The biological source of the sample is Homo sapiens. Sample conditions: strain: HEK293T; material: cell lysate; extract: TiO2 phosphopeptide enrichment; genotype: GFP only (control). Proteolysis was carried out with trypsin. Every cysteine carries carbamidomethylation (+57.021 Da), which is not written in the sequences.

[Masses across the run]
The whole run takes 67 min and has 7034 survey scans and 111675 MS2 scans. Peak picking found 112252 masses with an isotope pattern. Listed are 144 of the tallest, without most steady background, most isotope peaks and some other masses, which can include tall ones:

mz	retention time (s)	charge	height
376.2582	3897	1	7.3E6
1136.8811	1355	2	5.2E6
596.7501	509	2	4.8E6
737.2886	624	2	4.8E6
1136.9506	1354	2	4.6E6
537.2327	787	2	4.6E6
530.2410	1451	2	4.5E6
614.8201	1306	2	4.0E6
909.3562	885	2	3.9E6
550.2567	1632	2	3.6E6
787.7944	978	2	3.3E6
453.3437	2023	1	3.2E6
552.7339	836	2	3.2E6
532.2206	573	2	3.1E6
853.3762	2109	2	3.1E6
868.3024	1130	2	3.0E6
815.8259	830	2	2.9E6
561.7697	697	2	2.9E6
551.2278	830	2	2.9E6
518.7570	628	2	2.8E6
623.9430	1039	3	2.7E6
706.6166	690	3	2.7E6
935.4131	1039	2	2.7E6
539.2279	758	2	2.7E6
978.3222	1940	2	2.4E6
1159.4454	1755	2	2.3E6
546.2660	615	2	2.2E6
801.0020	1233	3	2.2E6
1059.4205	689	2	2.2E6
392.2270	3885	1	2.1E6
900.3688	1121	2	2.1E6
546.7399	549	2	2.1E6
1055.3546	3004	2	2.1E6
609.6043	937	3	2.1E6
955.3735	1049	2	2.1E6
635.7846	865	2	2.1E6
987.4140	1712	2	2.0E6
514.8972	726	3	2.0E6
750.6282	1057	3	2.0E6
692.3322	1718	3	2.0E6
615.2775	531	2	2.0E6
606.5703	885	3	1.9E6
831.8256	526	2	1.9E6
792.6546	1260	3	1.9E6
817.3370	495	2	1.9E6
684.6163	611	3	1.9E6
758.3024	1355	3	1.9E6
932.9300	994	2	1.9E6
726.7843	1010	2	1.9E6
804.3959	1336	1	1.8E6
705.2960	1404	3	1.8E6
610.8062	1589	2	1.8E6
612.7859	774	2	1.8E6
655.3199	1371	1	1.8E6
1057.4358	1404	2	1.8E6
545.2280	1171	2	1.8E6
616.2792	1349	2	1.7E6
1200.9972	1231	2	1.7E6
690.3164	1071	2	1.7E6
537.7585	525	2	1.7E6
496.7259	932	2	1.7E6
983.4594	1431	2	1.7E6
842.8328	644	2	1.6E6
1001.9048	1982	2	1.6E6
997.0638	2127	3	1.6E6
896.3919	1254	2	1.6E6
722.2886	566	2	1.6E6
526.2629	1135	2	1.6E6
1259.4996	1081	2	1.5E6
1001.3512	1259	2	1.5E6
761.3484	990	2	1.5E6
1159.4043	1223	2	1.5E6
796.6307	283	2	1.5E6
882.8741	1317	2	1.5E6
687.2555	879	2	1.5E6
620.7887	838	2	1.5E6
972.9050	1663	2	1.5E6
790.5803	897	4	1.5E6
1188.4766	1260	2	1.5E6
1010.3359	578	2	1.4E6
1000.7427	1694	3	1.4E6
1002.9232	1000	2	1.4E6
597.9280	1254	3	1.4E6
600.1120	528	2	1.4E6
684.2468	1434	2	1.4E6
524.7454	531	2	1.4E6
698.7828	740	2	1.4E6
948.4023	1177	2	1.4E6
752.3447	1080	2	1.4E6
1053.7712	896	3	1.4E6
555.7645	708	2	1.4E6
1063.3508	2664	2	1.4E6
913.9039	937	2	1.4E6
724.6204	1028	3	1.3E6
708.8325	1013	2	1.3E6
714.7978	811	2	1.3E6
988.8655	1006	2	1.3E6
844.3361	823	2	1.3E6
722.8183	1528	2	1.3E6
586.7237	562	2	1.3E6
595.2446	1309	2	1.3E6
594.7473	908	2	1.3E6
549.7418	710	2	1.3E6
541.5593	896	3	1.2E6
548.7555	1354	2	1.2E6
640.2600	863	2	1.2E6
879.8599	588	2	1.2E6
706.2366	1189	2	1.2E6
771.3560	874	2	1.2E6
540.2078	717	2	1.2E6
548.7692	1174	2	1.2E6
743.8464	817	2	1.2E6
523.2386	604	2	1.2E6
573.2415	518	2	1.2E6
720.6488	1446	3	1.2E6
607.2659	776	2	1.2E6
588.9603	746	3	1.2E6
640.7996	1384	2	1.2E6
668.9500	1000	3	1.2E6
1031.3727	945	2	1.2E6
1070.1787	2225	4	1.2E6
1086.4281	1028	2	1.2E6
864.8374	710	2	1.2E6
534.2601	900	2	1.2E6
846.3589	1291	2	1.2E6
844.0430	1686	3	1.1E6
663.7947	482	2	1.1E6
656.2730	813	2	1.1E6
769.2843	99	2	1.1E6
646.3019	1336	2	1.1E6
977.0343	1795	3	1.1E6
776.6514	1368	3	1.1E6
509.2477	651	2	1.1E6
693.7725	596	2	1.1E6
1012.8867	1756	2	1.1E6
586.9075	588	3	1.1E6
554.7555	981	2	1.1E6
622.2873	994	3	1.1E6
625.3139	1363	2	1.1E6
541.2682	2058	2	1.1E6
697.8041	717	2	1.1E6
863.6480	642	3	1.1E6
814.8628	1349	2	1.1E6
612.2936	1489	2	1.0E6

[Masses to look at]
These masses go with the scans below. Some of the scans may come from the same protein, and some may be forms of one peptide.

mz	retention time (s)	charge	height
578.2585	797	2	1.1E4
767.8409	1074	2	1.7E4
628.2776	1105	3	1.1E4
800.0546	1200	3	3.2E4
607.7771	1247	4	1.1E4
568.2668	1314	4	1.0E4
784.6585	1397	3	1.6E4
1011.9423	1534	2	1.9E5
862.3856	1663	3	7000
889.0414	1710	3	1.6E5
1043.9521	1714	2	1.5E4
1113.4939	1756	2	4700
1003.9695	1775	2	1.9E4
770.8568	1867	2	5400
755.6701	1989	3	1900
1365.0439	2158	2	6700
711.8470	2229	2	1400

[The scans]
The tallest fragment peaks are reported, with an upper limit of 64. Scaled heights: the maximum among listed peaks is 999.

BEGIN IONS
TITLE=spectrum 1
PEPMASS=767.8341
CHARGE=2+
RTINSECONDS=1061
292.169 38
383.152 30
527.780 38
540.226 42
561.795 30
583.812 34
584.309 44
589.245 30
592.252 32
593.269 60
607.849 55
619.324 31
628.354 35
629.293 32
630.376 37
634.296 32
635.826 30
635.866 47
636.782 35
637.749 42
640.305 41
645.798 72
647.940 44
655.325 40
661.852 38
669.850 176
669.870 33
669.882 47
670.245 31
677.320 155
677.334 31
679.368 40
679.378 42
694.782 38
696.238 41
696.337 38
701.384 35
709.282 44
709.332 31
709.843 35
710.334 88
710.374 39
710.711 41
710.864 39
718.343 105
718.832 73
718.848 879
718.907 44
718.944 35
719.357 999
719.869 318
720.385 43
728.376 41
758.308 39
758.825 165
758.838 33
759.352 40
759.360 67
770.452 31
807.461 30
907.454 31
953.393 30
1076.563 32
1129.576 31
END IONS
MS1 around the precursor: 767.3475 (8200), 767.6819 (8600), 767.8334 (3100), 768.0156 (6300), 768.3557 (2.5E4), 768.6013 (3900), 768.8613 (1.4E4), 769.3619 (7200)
Ion assignments: 589.25 is b9-H3PO4 2+, 645.80 is b10-H3PO4 2+, 677.32 is y10 2+, 694.78 is b10 2+, 718.85 is precursor-H3PO4 2+, 758.83 is precursor-H2O 2+
Assignment: T[Phospho]PRT[Phospho]PRT[Phospho]PQLK (0.55)
Protein: La-related protein 1 (LARP1, Q6PKG0), if the peptide is right

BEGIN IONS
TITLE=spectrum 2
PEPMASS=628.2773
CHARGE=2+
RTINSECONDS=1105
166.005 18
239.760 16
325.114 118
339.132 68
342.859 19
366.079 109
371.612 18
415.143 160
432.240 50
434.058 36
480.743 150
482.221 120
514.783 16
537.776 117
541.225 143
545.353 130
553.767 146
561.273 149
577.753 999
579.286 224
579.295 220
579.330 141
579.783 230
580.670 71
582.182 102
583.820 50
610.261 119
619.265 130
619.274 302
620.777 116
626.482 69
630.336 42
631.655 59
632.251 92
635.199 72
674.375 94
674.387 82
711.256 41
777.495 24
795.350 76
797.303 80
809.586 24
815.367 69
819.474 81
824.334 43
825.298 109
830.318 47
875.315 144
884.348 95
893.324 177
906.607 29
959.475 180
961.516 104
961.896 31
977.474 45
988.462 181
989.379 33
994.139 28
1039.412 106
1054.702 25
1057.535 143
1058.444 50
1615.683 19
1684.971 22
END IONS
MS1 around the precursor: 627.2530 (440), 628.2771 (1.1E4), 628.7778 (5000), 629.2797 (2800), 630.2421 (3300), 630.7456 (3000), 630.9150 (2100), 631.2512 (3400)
Ion assignments: 432.24 is y4, 537.78 is y10 2+, 579.29 is precursor-H3PO4 2+, 579.78 is precursor-H3PO4 2+ iso1, 582.18 is b5, 619.27 is precursor-H2O 2+, 674.38 is y6, 893.32 is b8-H2O, 959.48 is y9-H2O, 977.47 is y9
Assignment: T[Phospho]PSSEEISPTK (0.55) / TPS[Phospho]SEEISPTK (0.20) / TPSS[Phospho]EEISPTK (0.15)
Protein: RalA-binding protein 1 (RALBP1, Q15311)

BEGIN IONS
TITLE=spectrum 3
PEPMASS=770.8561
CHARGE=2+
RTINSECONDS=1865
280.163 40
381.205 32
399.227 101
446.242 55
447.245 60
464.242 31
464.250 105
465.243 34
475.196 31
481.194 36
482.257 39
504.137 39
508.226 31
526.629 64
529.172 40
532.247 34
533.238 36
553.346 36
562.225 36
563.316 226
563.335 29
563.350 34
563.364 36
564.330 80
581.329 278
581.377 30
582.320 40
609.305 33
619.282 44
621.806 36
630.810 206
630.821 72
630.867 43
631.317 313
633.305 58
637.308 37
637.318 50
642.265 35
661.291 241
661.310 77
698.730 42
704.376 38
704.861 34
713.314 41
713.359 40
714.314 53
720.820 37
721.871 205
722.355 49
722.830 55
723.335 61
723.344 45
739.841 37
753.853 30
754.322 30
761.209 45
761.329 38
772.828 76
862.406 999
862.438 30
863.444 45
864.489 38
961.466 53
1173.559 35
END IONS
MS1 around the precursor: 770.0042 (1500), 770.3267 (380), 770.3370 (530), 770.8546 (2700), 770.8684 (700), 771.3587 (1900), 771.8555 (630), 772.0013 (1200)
Ion assignments: 280.16 is b3-H3PO4, 399.23 is PTTV internal, 482.26 is b5-H3PO4, 532.25 is y4-NH3, 562.23 is b5-H2O, 581.33 is b6-H3PO4, 619.28 is y5-NH3, 621.81 is y11-H2O 2+, 630.81 is y11 2+, 631.32 is y11 2+ iso1, 661.29 is b6-H2O, 721.87 is precursor-H3PO4 2+, 862.41 is y7, 961.47 is y8
Assignment: S[Phospho]LPTTVPESPNYR (0.80)
Protein: La-related protein 1 (LARP1, Q6PKG0), if the peptide is right

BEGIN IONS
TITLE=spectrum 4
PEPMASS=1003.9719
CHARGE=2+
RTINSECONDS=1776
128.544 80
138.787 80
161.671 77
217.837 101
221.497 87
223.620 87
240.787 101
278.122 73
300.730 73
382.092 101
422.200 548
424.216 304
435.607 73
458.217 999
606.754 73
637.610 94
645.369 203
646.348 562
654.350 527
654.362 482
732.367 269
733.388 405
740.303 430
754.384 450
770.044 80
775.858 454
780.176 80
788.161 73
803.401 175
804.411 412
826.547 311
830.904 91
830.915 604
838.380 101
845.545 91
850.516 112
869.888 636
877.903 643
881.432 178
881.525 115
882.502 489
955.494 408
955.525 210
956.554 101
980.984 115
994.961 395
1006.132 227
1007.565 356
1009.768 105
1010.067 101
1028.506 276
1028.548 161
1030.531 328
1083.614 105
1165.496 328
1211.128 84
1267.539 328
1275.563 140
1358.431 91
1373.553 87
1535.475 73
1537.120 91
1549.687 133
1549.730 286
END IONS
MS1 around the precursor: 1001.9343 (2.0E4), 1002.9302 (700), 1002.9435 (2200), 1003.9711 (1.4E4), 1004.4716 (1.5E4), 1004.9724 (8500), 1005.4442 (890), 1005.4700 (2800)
Ion assignments: 458.22 is b5, 654.35 is b7, 732.37 is y6, 803.40 is y7, 881.43 is b10-H3PO4, 994.96 is precursor-H2O 2+, 1028.51 is y9, 1275.56 is b13, 1549.69 is y14
Assignment: TPASTPVS[Phospho]GTPQASPMIER (0.50) / TPASTPVSGT[Phospho]PQASPMIER (0.25) / T[Phospho]PASTPVSGTPQASPMIER (0.10)
Protein: BAR/IMD domain-containing adapter protein 2-like 1 (BAIAP2L1, Q9UHR4)

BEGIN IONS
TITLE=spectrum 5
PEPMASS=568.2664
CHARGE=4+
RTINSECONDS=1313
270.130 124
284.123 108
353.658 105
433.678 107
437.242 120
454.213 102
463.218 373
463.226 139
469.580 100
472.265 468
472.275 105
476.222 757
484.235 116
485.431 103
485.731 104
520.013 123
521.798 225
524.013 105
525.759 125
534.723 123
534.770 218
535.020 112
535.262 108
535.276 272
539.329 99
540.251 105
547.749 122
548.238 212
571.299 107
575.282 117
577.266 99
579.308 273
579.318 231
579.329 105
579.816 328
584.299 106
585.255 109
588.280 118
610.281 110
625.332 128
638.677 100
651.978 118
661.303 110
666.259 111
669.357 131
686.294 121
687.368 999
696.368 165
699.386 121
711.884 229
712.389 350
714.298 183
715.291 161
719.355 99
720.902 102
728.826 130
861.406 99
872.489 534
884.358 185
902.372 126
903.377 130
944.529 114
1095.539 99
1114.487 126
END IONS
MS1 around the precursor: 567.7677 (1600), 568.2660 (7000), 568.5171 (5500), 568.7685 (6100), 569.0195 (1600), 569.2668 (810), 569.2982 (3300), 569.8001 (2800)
Ion assignments: 472.27 is y9 2+, 521.80 is y10 2+, 579.31 is y11 2+, 585.26 is b5-H2O, 669.36 is y6-H2O, 687.37 is y6, 714.30 is b6-H2O, 719.36 is y13 2+, 872.49 is y8, 902.37 is b8-H3PO4, 903.38 is b8-H3PO4 iso1
Assignment: ESKEEETS[Phospho]IDVAGKPNEVTK (0.65) / ESKEEET[Phospho]SIDVAGKPNEVTK (0.10) / ES[Phospho]KEEETSIDVAGKPNEVTK (0.10)
Protein: Monocarboxylate transporter 1 (SLC16A1, P53985)

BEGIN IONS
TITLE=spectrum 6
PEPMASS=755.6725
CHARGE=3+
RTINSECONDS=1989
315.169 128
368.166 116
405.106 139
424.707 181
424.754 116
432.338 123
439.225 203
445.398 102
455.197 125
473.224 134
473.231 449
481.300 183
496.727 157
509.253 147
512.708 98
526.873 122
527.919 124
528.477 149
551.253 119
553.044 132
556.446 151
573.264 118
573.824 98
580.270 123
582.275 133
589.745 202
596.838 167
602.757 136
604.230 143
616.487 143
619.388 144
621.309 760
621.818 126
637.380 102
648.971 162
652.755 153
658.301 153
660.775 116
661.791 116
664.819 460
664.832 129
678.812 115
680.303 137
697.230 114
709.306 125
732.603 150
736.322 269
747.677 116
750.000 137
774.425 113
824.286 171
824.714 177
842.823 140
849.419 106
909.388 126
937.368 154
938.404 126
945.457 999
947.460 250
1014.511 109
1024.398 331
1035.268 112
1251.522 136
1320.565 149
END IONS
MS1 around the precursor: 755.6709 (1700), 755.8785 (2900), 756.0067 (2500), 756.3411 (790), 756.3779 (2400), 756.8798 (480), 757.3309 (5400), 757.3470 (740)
Ion assignments: 368.17 is y7 2+, 405.11 is b3, 424.71 is y8 2+, 473.23 is y9 2+, 621.31 is y13 2+, 664.82 is y14 2+, 750.00 is precursor-NH3 3+, 824.29 is b6, 849.42 is y17 2+, 937.37 is b7, 945.46 is y9, 1024.40 is b8, 1320.57 is b12
Assignment: DCEYQQISPGAAPLPAS[Phospho]PGAR (0.90)
Protein: Palmitoyltransferase ZDHHC18 (ZDHHC18, Q9NUE0)

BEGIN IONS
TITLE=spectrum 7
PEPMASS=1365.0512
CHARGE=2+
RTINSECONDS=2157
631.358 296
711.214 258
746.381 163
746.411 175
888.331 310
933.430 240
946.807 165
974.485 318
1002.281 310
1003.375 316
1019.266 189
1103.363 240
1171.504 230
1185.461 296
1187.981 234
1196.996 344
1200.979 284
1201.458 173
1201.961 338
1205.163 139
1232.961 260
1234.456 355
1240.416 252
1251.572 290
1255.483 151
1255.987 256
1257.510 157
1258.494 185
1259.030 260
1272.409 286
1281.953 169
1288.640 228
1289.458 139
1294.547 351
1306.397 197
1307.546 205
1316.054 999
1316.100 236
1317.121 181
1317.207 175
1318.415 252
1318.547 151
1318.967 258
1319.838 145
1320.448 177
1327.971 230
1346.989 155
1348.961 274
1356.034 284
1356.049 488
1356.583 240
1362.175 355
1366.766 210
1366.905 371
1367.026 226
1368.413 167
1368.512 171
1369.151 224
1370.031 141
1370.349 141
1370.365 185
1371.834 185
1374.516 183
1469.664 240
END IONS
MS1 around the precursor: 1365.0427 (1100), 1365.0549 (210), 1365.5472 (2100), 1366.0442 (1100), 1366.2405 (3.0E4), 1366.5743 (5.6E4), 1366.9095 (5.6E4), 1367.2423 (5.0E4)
Ion assignments: 631.36 is y5, 746.38 is y6, 974.49 is y8, 1185.46 is b19 2+, 1257.51 is y20 2+, 1259.03 is y21-H3PO4 2+, 1316.05 is precursor-H3PO4 2+, 1356.05 is precursor-H2O 2+
Assignment: NTFTAWSDEES[Phospho]DYEIDDRDVNK (0.45) / NTFTAWS[Phospho]DEESDYEIDDRDVNK (0.25) / NTFT[Phospho]AWSDEESDYEIDDRDVNK (0.10)
Protein: La-related protein 1 (LARP1, Q6PKG0)

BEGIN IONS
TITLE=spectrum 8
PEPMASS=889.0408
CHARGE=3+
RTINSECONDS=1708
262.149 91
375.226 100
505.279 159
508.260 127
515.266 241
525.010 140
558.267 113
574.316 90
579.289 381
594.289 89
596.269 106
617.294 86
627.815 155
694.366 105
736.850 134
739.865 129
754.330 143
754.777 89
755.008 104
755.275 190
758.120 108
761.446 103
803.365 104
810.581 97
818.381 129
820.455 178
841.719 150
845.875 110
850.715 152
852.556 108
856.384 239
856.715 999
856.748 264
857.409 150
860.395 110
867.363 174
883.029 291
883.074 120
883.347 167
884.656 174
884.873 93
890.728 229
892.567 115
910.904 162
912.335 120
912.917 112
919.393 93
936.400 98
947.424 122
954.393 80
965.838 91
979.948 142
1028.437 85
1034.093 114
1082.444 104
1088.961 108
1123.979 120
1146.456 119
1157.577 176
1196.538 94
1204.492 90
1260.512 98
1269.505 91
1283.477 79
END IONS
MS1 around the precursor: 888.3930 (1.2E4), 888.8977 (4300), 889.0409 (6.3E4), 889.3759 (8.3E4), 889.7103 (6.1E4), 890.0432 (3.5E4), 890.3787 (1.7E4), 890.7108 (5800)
Ion assignments: 375.23 is y3, 579.29 is b10 2+, 627.82 is b11 2+, 754.78 is y12 2+, 856.38 is precursor-H3PO4 3+, 883.03 is precursor-H2O 3+, 912.34 is y15 2+, 1028.44 is y8, 1146.46 is y19-NH3 2+, 1157.58 is b10, 1260.51 is y21-NH3 2+
Assignment: KVEEDLKADEPSS[Phospho]EES[Phospho]DLEIDK (0.35) / KVEEDLKADEPS[Phospho]SEES[Phospho]DLEIDK (0.20) / KVEEDLKADEPS[Phospho]S[Phospho]EESDLEIDK (0.05)
Protein: Hsc70-interacting protein (ST13, P50502) (or a close relative), if the peptide is right

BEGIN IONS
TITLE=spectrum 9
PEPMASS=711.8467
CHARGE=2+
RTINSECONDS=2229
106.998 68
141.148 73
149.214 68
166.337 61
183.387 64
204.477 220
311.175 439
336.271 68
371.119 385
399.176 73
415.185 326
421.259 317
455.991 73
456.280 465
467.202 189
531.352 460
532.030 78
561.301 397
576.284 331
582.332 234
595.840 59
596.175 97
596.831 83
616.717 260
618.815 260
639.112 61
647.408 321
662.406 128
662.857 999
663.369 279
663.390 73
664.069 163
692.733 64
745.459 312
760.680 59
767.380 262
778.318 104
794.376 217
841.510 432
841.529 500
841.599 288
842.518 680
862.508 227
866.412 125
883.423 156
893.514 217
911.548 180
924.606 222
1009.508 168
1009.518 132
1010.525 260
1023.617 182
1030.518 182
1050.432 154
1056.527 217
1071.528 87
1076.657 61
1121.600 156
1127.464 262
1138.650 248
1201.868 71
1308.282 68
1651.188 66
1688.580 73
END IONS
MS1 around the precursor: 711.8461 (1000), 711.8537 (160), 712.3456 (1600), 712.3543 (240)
Ion assignments: 311.18 is PVN internal, 415.19 is b4, 421.26 is y8 2+, 531.35 is y5, 561.30 is y10 2+, 618.82 is y11 2+, 662.86 is precursor-H3PO4 2+, 794.38 is b8-H3PO4, 841.51 is y8, 1023.62 is y10-H3PO4, 1050.43 is b10, 1121.60 is y10, 1138.65 is y11-H3PO4
Assignment: DADLS[Phospho]PVNASIIK (0.98)
Protein: Multiple PDZ domain protein (MPDZ, O75970)

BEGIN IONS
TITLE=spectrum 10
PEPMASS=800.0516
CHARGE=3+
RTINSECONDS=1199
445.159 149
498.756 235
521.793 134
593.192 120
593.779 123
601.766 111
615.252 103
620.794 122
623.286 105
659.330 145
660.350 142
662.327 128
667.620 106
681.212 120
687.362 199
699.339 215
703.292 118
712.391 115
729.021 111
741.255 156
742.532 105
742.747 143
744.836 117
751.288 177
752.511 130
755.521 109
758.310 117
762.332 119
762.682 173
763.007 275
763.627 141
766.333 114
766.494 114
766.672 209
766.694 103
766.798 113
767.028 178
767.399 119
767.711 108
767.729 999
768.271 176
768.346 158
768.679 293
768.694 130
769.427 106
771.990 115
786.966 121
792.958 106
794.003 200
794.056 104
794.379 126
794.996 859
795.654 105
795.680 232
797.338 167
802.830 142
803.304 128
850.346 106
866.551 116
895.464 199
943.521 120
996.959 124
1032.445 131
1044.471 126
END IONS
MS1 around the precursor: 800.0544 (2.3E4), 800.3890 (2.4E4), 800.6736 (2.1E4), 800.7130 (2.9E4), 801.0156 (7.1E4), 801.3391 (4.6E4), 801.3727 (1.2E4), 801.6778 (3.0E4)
Ion assignments: 521.79 is y10 2+, 687.36 is y6, 767.40 is precursor-H3PO4 3+, 794.06 is precursor-H2O 3+, 794.38 is precursor-NH3 3+, 943.52 is y9
Assignment: KES[Phospho]KEEETSIDVAGKPNEVTK (0.25) / KESKEEETS[Phospho]IDVAGKPNEVTK (0.25) / KESKEEET[Phospho]SIDVAGKPNEVTK (0.10)
Protein: Monocarboxylate transporter 1 (SLC16A1, P53985), if the peptide is right

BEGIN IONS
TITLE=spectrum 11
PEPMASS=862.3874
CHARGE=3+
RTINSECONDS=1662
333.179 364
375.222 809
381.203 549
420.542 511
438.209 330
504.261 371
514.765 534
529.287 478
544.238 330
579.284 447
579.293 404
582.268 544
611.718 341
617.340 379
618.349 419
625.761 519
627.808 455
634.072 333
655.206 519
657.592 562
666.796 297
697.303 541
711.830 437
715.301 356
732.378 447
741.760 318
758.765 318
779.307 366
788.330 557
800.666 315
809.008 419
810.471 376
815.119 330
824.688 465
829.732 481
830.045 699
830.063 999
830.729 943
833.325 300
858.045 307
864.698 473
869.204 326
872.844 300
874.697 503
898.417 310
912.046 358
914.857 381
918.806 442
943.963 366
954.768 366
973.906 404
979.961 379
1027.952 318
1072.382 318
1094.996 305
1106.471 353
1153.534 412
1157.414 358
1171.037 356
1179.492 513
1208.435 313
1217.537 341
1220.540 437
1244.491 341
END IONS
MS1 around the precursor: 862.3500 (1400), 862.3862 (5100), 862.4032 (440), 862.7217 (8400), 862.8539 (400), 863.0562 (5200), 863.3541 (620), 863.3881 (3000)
Ion assignments: 375.22 is y3, 504.26 is y4, 514.77 is b9 2+, 579.28 is b10 2+, 617.34 is y5, 627.81 is b11 2+, 732.38 is y6, 779.31 is y13 2+, 829.73 is precursor-H3PO4 3+, 830.06 is precursor-H3PO4 3+ iso1, 943.96 is y17-H3PO4 2+, 1106.47 is y19-NH3 2+, 1171.04 is b21-H3PO4 2+, 1179.49 is y20 2+, 1244.49 is y10
Assignment: KVEEDLKADEPSSEES[Phospho]DLEIDK (0.85) / KVEEDLKADEPSS[Phospho]EESDLEIDK (0.10)
Protein: Hsc70-interacting protein (ST13, P50502) (or a close relative)

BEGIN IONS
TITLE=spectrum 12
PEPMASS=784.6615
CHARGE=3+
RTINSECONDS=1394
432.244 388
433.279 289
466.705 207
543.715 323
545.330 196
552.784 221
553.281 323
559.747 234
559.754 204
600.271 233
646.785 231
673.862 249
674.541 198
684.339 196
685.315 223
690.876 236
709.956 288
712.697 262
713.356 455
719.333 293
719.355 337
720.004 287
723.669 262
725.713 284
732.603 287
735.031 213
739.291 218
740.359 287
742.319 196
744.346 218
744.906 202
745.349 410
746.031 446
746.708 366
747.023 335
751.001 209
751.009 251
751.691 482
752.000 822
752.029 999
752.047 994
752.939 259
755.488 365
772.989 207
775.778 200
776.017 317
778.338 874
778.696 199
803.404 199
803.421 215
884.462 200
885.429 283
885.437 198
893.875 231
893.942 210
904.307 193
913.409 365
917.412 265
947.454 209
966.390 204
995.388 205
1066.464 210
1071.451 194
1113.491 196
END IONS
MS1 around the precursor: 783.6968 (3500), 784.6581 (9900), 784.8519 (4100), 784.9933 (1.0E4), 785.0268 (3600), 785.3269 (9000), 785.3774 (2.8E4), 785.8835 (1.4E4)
Ion assignments: 432.24 is y4, 545.33 is y5, 559.75 is b10 2+, 752.00 is precursor-H3PO4 3+, 803.42 is y7, 904.31 is b15 2+, 995.39 is b17-H2O 2+
Assignment: VEHGS[Phospho]GLTRTPS[Phospho]S[Phospho]EEISPTK (0.20) / VEHGSGLTRT[Phospho]PS[Phospho]S[Phospho]EEISPTK (0.10) / VEHGS[Phospho]GLTRT[Phospho]PSS[Phospho]EEISPTK (0.10)
Protein: RalA-binding protein 1 (RALBP1, Q15311), if the peptide is right

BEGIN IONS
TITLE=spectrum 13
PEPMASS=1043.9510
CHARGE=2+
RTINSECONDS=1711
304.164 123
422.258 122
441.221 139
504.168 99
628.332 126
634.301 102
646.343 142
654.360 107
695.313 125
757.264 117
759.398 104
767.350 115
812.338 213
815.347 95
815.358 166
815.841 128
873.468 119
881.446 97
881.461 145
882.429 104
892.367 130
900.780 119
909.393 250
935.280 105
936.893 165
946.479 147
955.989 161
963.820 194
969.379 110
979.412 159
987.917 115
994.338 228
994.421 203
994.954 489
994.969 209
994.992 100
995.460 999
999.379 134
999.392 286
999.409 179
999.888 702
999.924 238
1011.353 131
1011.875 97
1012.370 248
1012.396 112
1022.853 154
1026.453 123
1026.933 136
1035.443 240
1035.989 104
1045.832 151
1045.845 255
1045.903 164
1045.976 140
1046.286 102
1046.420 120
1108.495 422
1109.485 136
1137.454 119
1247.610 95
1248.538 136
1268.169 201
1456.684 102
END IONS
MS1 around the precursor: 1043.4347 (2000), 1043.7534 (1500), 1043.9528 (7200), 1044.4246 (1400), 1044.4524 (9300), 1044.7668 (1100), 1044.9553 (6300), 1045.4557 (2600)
Ion assignments: 304.16 is y2, 654.36 is b7, 812.34 is y6, 815.35 is y14 2+, 881.45 is b10-H3PO4, 909.39 is y16 2+, 979.41 is b10, 994.42 is y8-NH3, 994.95 is precursor-H3PO4 2+, 995.46 is precursor-H3PO4 2+ iso1, 1035.44 is precursor-NH3 2+, 1108.50 is y9, 1248.54 is y11-H3PO4
Assignment: TPASTPVSGT[Phospho]PQAS[Phospho]PMIER (0.40) / TPASTPVS[Phospho]GTPQAS[Phospho]PMIER (0.30) / TPAST[Phospho]PVSGTPQAS[Phospho]PMIER (0.05) / T[Phospho]PASTPVSGTPQAS[Phospho]PMIER (0.05)
Protein: BAR/IMD domain-containing adapter protein 2-like 1 (BAIAP2L1, Q9UHR4)

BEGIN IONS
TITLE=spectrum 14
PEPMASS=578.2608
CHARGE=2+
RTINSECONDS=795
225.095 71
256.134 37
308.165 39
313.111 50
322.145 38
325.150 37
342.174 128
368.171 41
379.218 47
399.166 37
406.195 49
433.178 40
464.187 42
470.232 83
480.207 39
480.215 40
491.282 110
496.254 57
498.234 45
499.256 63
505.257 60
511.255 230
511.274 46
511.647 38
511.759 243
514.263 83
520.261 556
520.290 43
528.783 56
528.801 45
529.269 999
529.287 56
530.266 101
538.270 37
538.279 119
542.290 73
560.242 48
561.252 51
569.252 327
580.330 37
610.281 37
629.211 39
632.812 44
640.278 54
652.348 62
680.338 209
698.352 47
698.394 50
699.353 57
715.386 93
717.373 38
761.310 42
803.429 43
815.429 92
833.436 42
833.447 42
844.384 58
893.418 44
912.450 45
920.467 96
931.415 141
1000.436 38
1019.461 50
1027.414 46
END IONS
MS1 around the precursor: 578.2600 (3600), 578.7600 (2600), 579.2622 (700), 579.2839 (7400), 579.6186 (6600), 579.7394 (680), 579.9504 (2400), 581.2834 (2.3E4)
Ion assignments: 225.10 is b2, 399.17 is b4, 480.22 is b5-H2O, 498.23 is b5, 529.27 is precursor-H3PO4 2+, 569.25 is precursor-H2O 2+, 640.28 is y6-H2O, 680.34 is b7-H2O, 698.35 is b7, 833.44 is y9-H3PO4, 844.38 is y8, 920.47 is y10-H3PO4, 931.42 is y9, 1000.44 is y10-H2O
Assignment: HSSSVSLSS[Phospho]GK (0.35) / HSSSVS[Phospho]LSSGK (0.30) / HSSSVSLS[Phospho]SGK (0.25)
Protein: SLAIN motif-containing protein 1 (SLAIN1, Q8ND83)

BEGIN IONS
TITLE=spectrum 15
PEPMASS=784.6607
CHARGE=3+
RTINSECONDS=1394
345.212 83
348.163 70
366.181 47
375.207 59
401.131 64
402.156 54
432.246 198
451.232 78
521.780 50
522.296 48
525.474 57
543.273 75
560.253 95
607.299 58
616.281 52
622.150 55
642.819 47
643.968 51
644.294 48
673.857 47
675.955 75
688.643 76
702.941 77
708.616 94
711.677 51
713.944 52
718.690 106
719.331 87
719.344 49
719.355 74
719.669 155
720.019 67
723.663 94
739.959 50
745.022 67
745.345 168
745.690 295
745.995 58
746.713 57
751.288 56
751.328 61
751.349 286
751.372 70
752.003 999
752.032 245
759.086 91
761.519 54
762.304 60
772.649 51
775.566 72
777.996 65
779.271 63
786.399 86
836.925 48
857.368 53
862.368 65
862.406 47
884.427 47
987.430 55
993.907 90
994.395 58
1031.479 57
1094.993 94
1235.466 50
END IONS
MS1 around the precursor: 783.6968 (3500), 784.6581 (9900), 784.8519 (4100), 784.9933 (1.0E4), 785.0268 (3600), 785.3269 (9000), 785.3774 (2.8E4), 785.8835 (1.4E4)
Ion assignments: no ion series assigned
Assignment: not identified

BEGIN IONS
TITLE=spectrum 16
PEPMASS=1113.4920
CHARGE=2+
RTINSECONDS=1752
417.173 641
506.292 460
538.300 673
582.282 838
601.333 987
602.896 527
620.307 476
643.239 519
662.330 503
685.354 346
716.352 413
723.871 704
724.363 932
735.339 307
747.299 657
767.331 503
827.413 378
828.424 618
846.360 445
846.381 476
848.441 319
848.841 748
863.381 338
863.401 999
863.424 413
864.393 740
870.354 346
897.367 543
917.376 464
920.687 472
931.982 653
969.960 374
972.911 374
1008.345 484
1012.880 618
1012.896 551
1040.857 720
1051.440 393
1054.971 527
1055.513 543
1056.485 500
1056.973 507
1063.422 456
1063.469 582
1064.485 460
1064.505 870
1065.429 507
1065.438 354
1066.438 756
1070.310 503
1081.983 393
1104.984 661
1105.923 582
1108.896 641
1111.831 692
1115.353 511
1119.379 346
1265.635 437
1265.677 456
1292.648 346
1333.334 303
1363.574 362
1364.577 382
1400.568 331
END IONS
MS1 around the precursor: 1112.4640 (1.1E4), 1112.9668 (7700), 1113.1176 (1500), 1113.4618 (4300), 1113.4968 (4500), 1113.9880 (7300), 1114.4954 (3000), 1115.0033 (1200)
Ion assignments: 417.17 is b4, 601.33 is y5, 747.30 is b7-NH3, 827.41 is y7, 846.36 is b8-NH3, 863.40 is b8, 1051.44 is y9, 1056.49 is y19 2+, 1064.51 is precursor-H3PO4 2+, 1104.98 is precursor-NH3 2+, 1265.64 is y12-H3PO4, 1363.57 is y12, 1364.58 is y12 iso1
Assignment: NSSQSLM[Oxidation]VPQSGS[Phospho]PEPESIR (0.90)
Protein: Multiple PDZ domain protein (MPDZ, O75970)

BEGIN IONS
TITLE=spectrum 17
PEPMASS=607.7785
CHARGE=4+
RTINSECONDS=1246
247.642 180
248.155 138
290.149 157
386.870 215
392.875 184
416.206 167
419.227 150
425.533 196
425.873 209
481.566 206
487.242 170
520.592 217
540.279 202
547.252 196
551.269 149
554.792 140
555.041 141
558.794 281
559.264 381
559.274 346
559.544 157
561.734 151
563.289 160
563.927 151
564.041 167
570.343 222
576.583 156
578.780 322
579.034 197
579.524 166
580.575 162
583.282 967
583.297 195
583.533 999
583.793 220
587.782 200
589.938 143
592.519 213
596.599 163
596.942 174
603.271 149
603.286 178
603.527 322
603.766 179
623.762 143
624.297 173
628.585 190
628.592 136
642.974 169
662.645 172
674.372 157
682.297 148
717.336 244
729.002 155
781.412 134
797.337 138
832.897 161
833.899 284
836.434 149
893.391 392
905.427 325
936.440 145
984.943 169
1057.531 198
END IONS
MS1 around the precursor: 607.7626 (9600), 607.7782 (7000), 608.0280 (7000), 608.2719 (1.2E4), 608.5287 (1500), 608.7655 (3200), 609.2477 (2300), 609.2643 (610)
Ion assignments: 290.15 is b5 2+, 425.53 is b11 3+, 583.28 is precursor-H3PO4 4+, 583.53 is precursor-H3PO4 4+ iso1, 603.27 is precursor-H2O 4+, 603.53 is precursor-NH3 4+, 628.59 is b16 3+, 674.37 is y6, 832.90 is y15-H3PO4 2+, 836.43 is b8, 893.39 is b16-H3PO4 2+
Assignment: RVEHGSGLTRT[Phospho]PSS[Phospho]EEISPTK (0.25) / RVEHGSGLTRT[Phospho]PS[Phospho]SEEISPTK (0.20) / RVEHGSGLTRTPS[Phospho]S[Phospho]EEISPTK (0.15) / RVEHGSGLT[Phospho]RT[Phospho]PSSEEISPTK (0.05)
Protein: RalA-binding protein 1 (RALBP1, Q15311), if the peptide is right

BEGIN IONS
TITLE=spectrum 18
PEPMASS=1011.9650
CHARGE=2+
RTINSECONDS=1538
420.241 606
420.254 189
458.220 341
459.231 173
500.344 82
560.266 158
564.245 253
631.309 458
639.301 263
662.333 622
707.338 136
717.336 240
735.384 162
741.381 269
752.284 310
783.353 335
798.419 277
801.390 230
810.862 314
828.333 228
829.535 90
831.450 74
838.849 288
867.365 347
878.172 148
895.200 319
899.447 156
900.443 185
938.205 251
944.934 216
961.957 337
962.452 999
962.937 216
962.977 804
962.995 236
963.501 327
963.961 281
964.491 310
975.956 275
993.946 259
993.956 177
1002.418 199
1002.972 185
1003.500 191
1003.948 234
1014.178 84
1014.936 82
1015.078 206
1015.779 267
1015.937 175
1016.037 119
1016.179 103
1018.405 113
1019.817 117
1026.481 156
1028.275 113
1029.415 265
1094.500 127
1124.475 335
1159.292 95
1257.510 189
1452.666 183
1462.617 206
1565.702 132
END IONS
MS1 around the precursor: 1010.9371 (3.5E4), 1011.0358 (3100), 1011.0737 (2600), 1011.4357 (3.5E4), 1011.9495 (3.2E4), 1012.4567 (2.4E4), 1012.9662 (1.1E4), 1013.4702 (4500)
Ion assignments: 458.22 is b5, 741.38 is b8, 783.35 is y14 2+, 801.39 is y7-H3PO4, 828.33 is y6, 899.45 is b10, 962.98 is precursor-H3PO4 2+, 1002.97 is precursor-H2O 2+, 1124.48 is y9, 1565.70 is y14
Assignment: TPASTPVSGTPQAS[Phospho]PM[Oxidation]IER (0.90)
Protein: BAR/IMD domain-containing adapter protein 2-like 1 (BAIAP2L1, Q9UHR4)

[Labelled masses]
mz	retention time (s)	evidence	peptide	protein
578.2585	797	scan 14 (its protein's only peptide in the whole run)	HSSSVSLSS[Phospho]GK (site uncertain)	SLAIN1 (rests on one peptide)
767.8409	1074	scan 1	T[Phospho]PRT[Phospho]PRT[Phospho]PQLK (uncertain)	LARP1, if the peptide is right
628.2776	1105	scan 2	T[Phospho]PSSEEISPTK (site uncertain)	RALBP1
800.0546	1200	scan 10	KES[Phospho]KEEETSIDVAGKPNEVTK (only a guess)	SLC16A1, if the peptide is right
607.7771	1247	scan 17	RVEHGSGLTRT[Phospho]PSS[Phospho]EEISPTK (only a guess)	RALBP1, if the peptide is right
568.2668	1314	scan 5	ESKEEETS[Phospho]IDVAGKPNEVTK (site uncertain)	SLC16A1
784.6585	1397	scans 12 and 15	VEHGS[Phospho]GLTRTPS[Phospho]S[Phospho]EEISPTK (only a guess)	RALBP1, if the peptide is right
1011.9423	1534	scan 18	TPASTPVSGTPQAS[Phospho]PM[Oxidation]IER	BAIAP2L1
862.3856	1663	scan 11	KVEEDLKADEPSSEES[Phospho]DLEIDK (site uncertain)	ST13 (or a close relative)
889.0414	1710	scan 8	KVEEDLKADEPSS[Phospho]EES[Phospho]DLEIDK (only a guess)	ST13 (or a close relative), if the peptide is right
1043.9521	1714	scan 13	TPASTPVSGT[Phospho]PQAS[Phospho]PMIER (site uncertain)	BAIAP2L1
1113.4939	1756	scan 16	NSSQSLM[Oxidation]VPQSGS[Phospho]PEPESIR	MPDZ
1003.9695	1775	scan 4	TPASTPVS[Phospho]GTPQASPMIER (site uncertain)	BAIAP2L1
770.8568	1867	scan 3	S[Phospho]LPTTVPESPNYR (uncertain)	LARP1, if the peptide is right
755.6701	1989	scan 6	DCEYQQISPGAAPLPAS[Phospho]PGAR	ZDHHC18
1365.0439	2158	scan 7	NTFTAWSDEES[Phospho]DYEIDDRDVNK (site uncertain)	LARP1
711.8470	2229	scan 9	DADLS[Phospho]PVNASIIK	MPDZ

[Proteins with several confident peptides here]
- Scans 9 and 16: 2 peptides of Multiple PDZ domain protein (MPDZ, O75970). These scans cover residues 479-491 and 1583-1602 of its 2070 residues.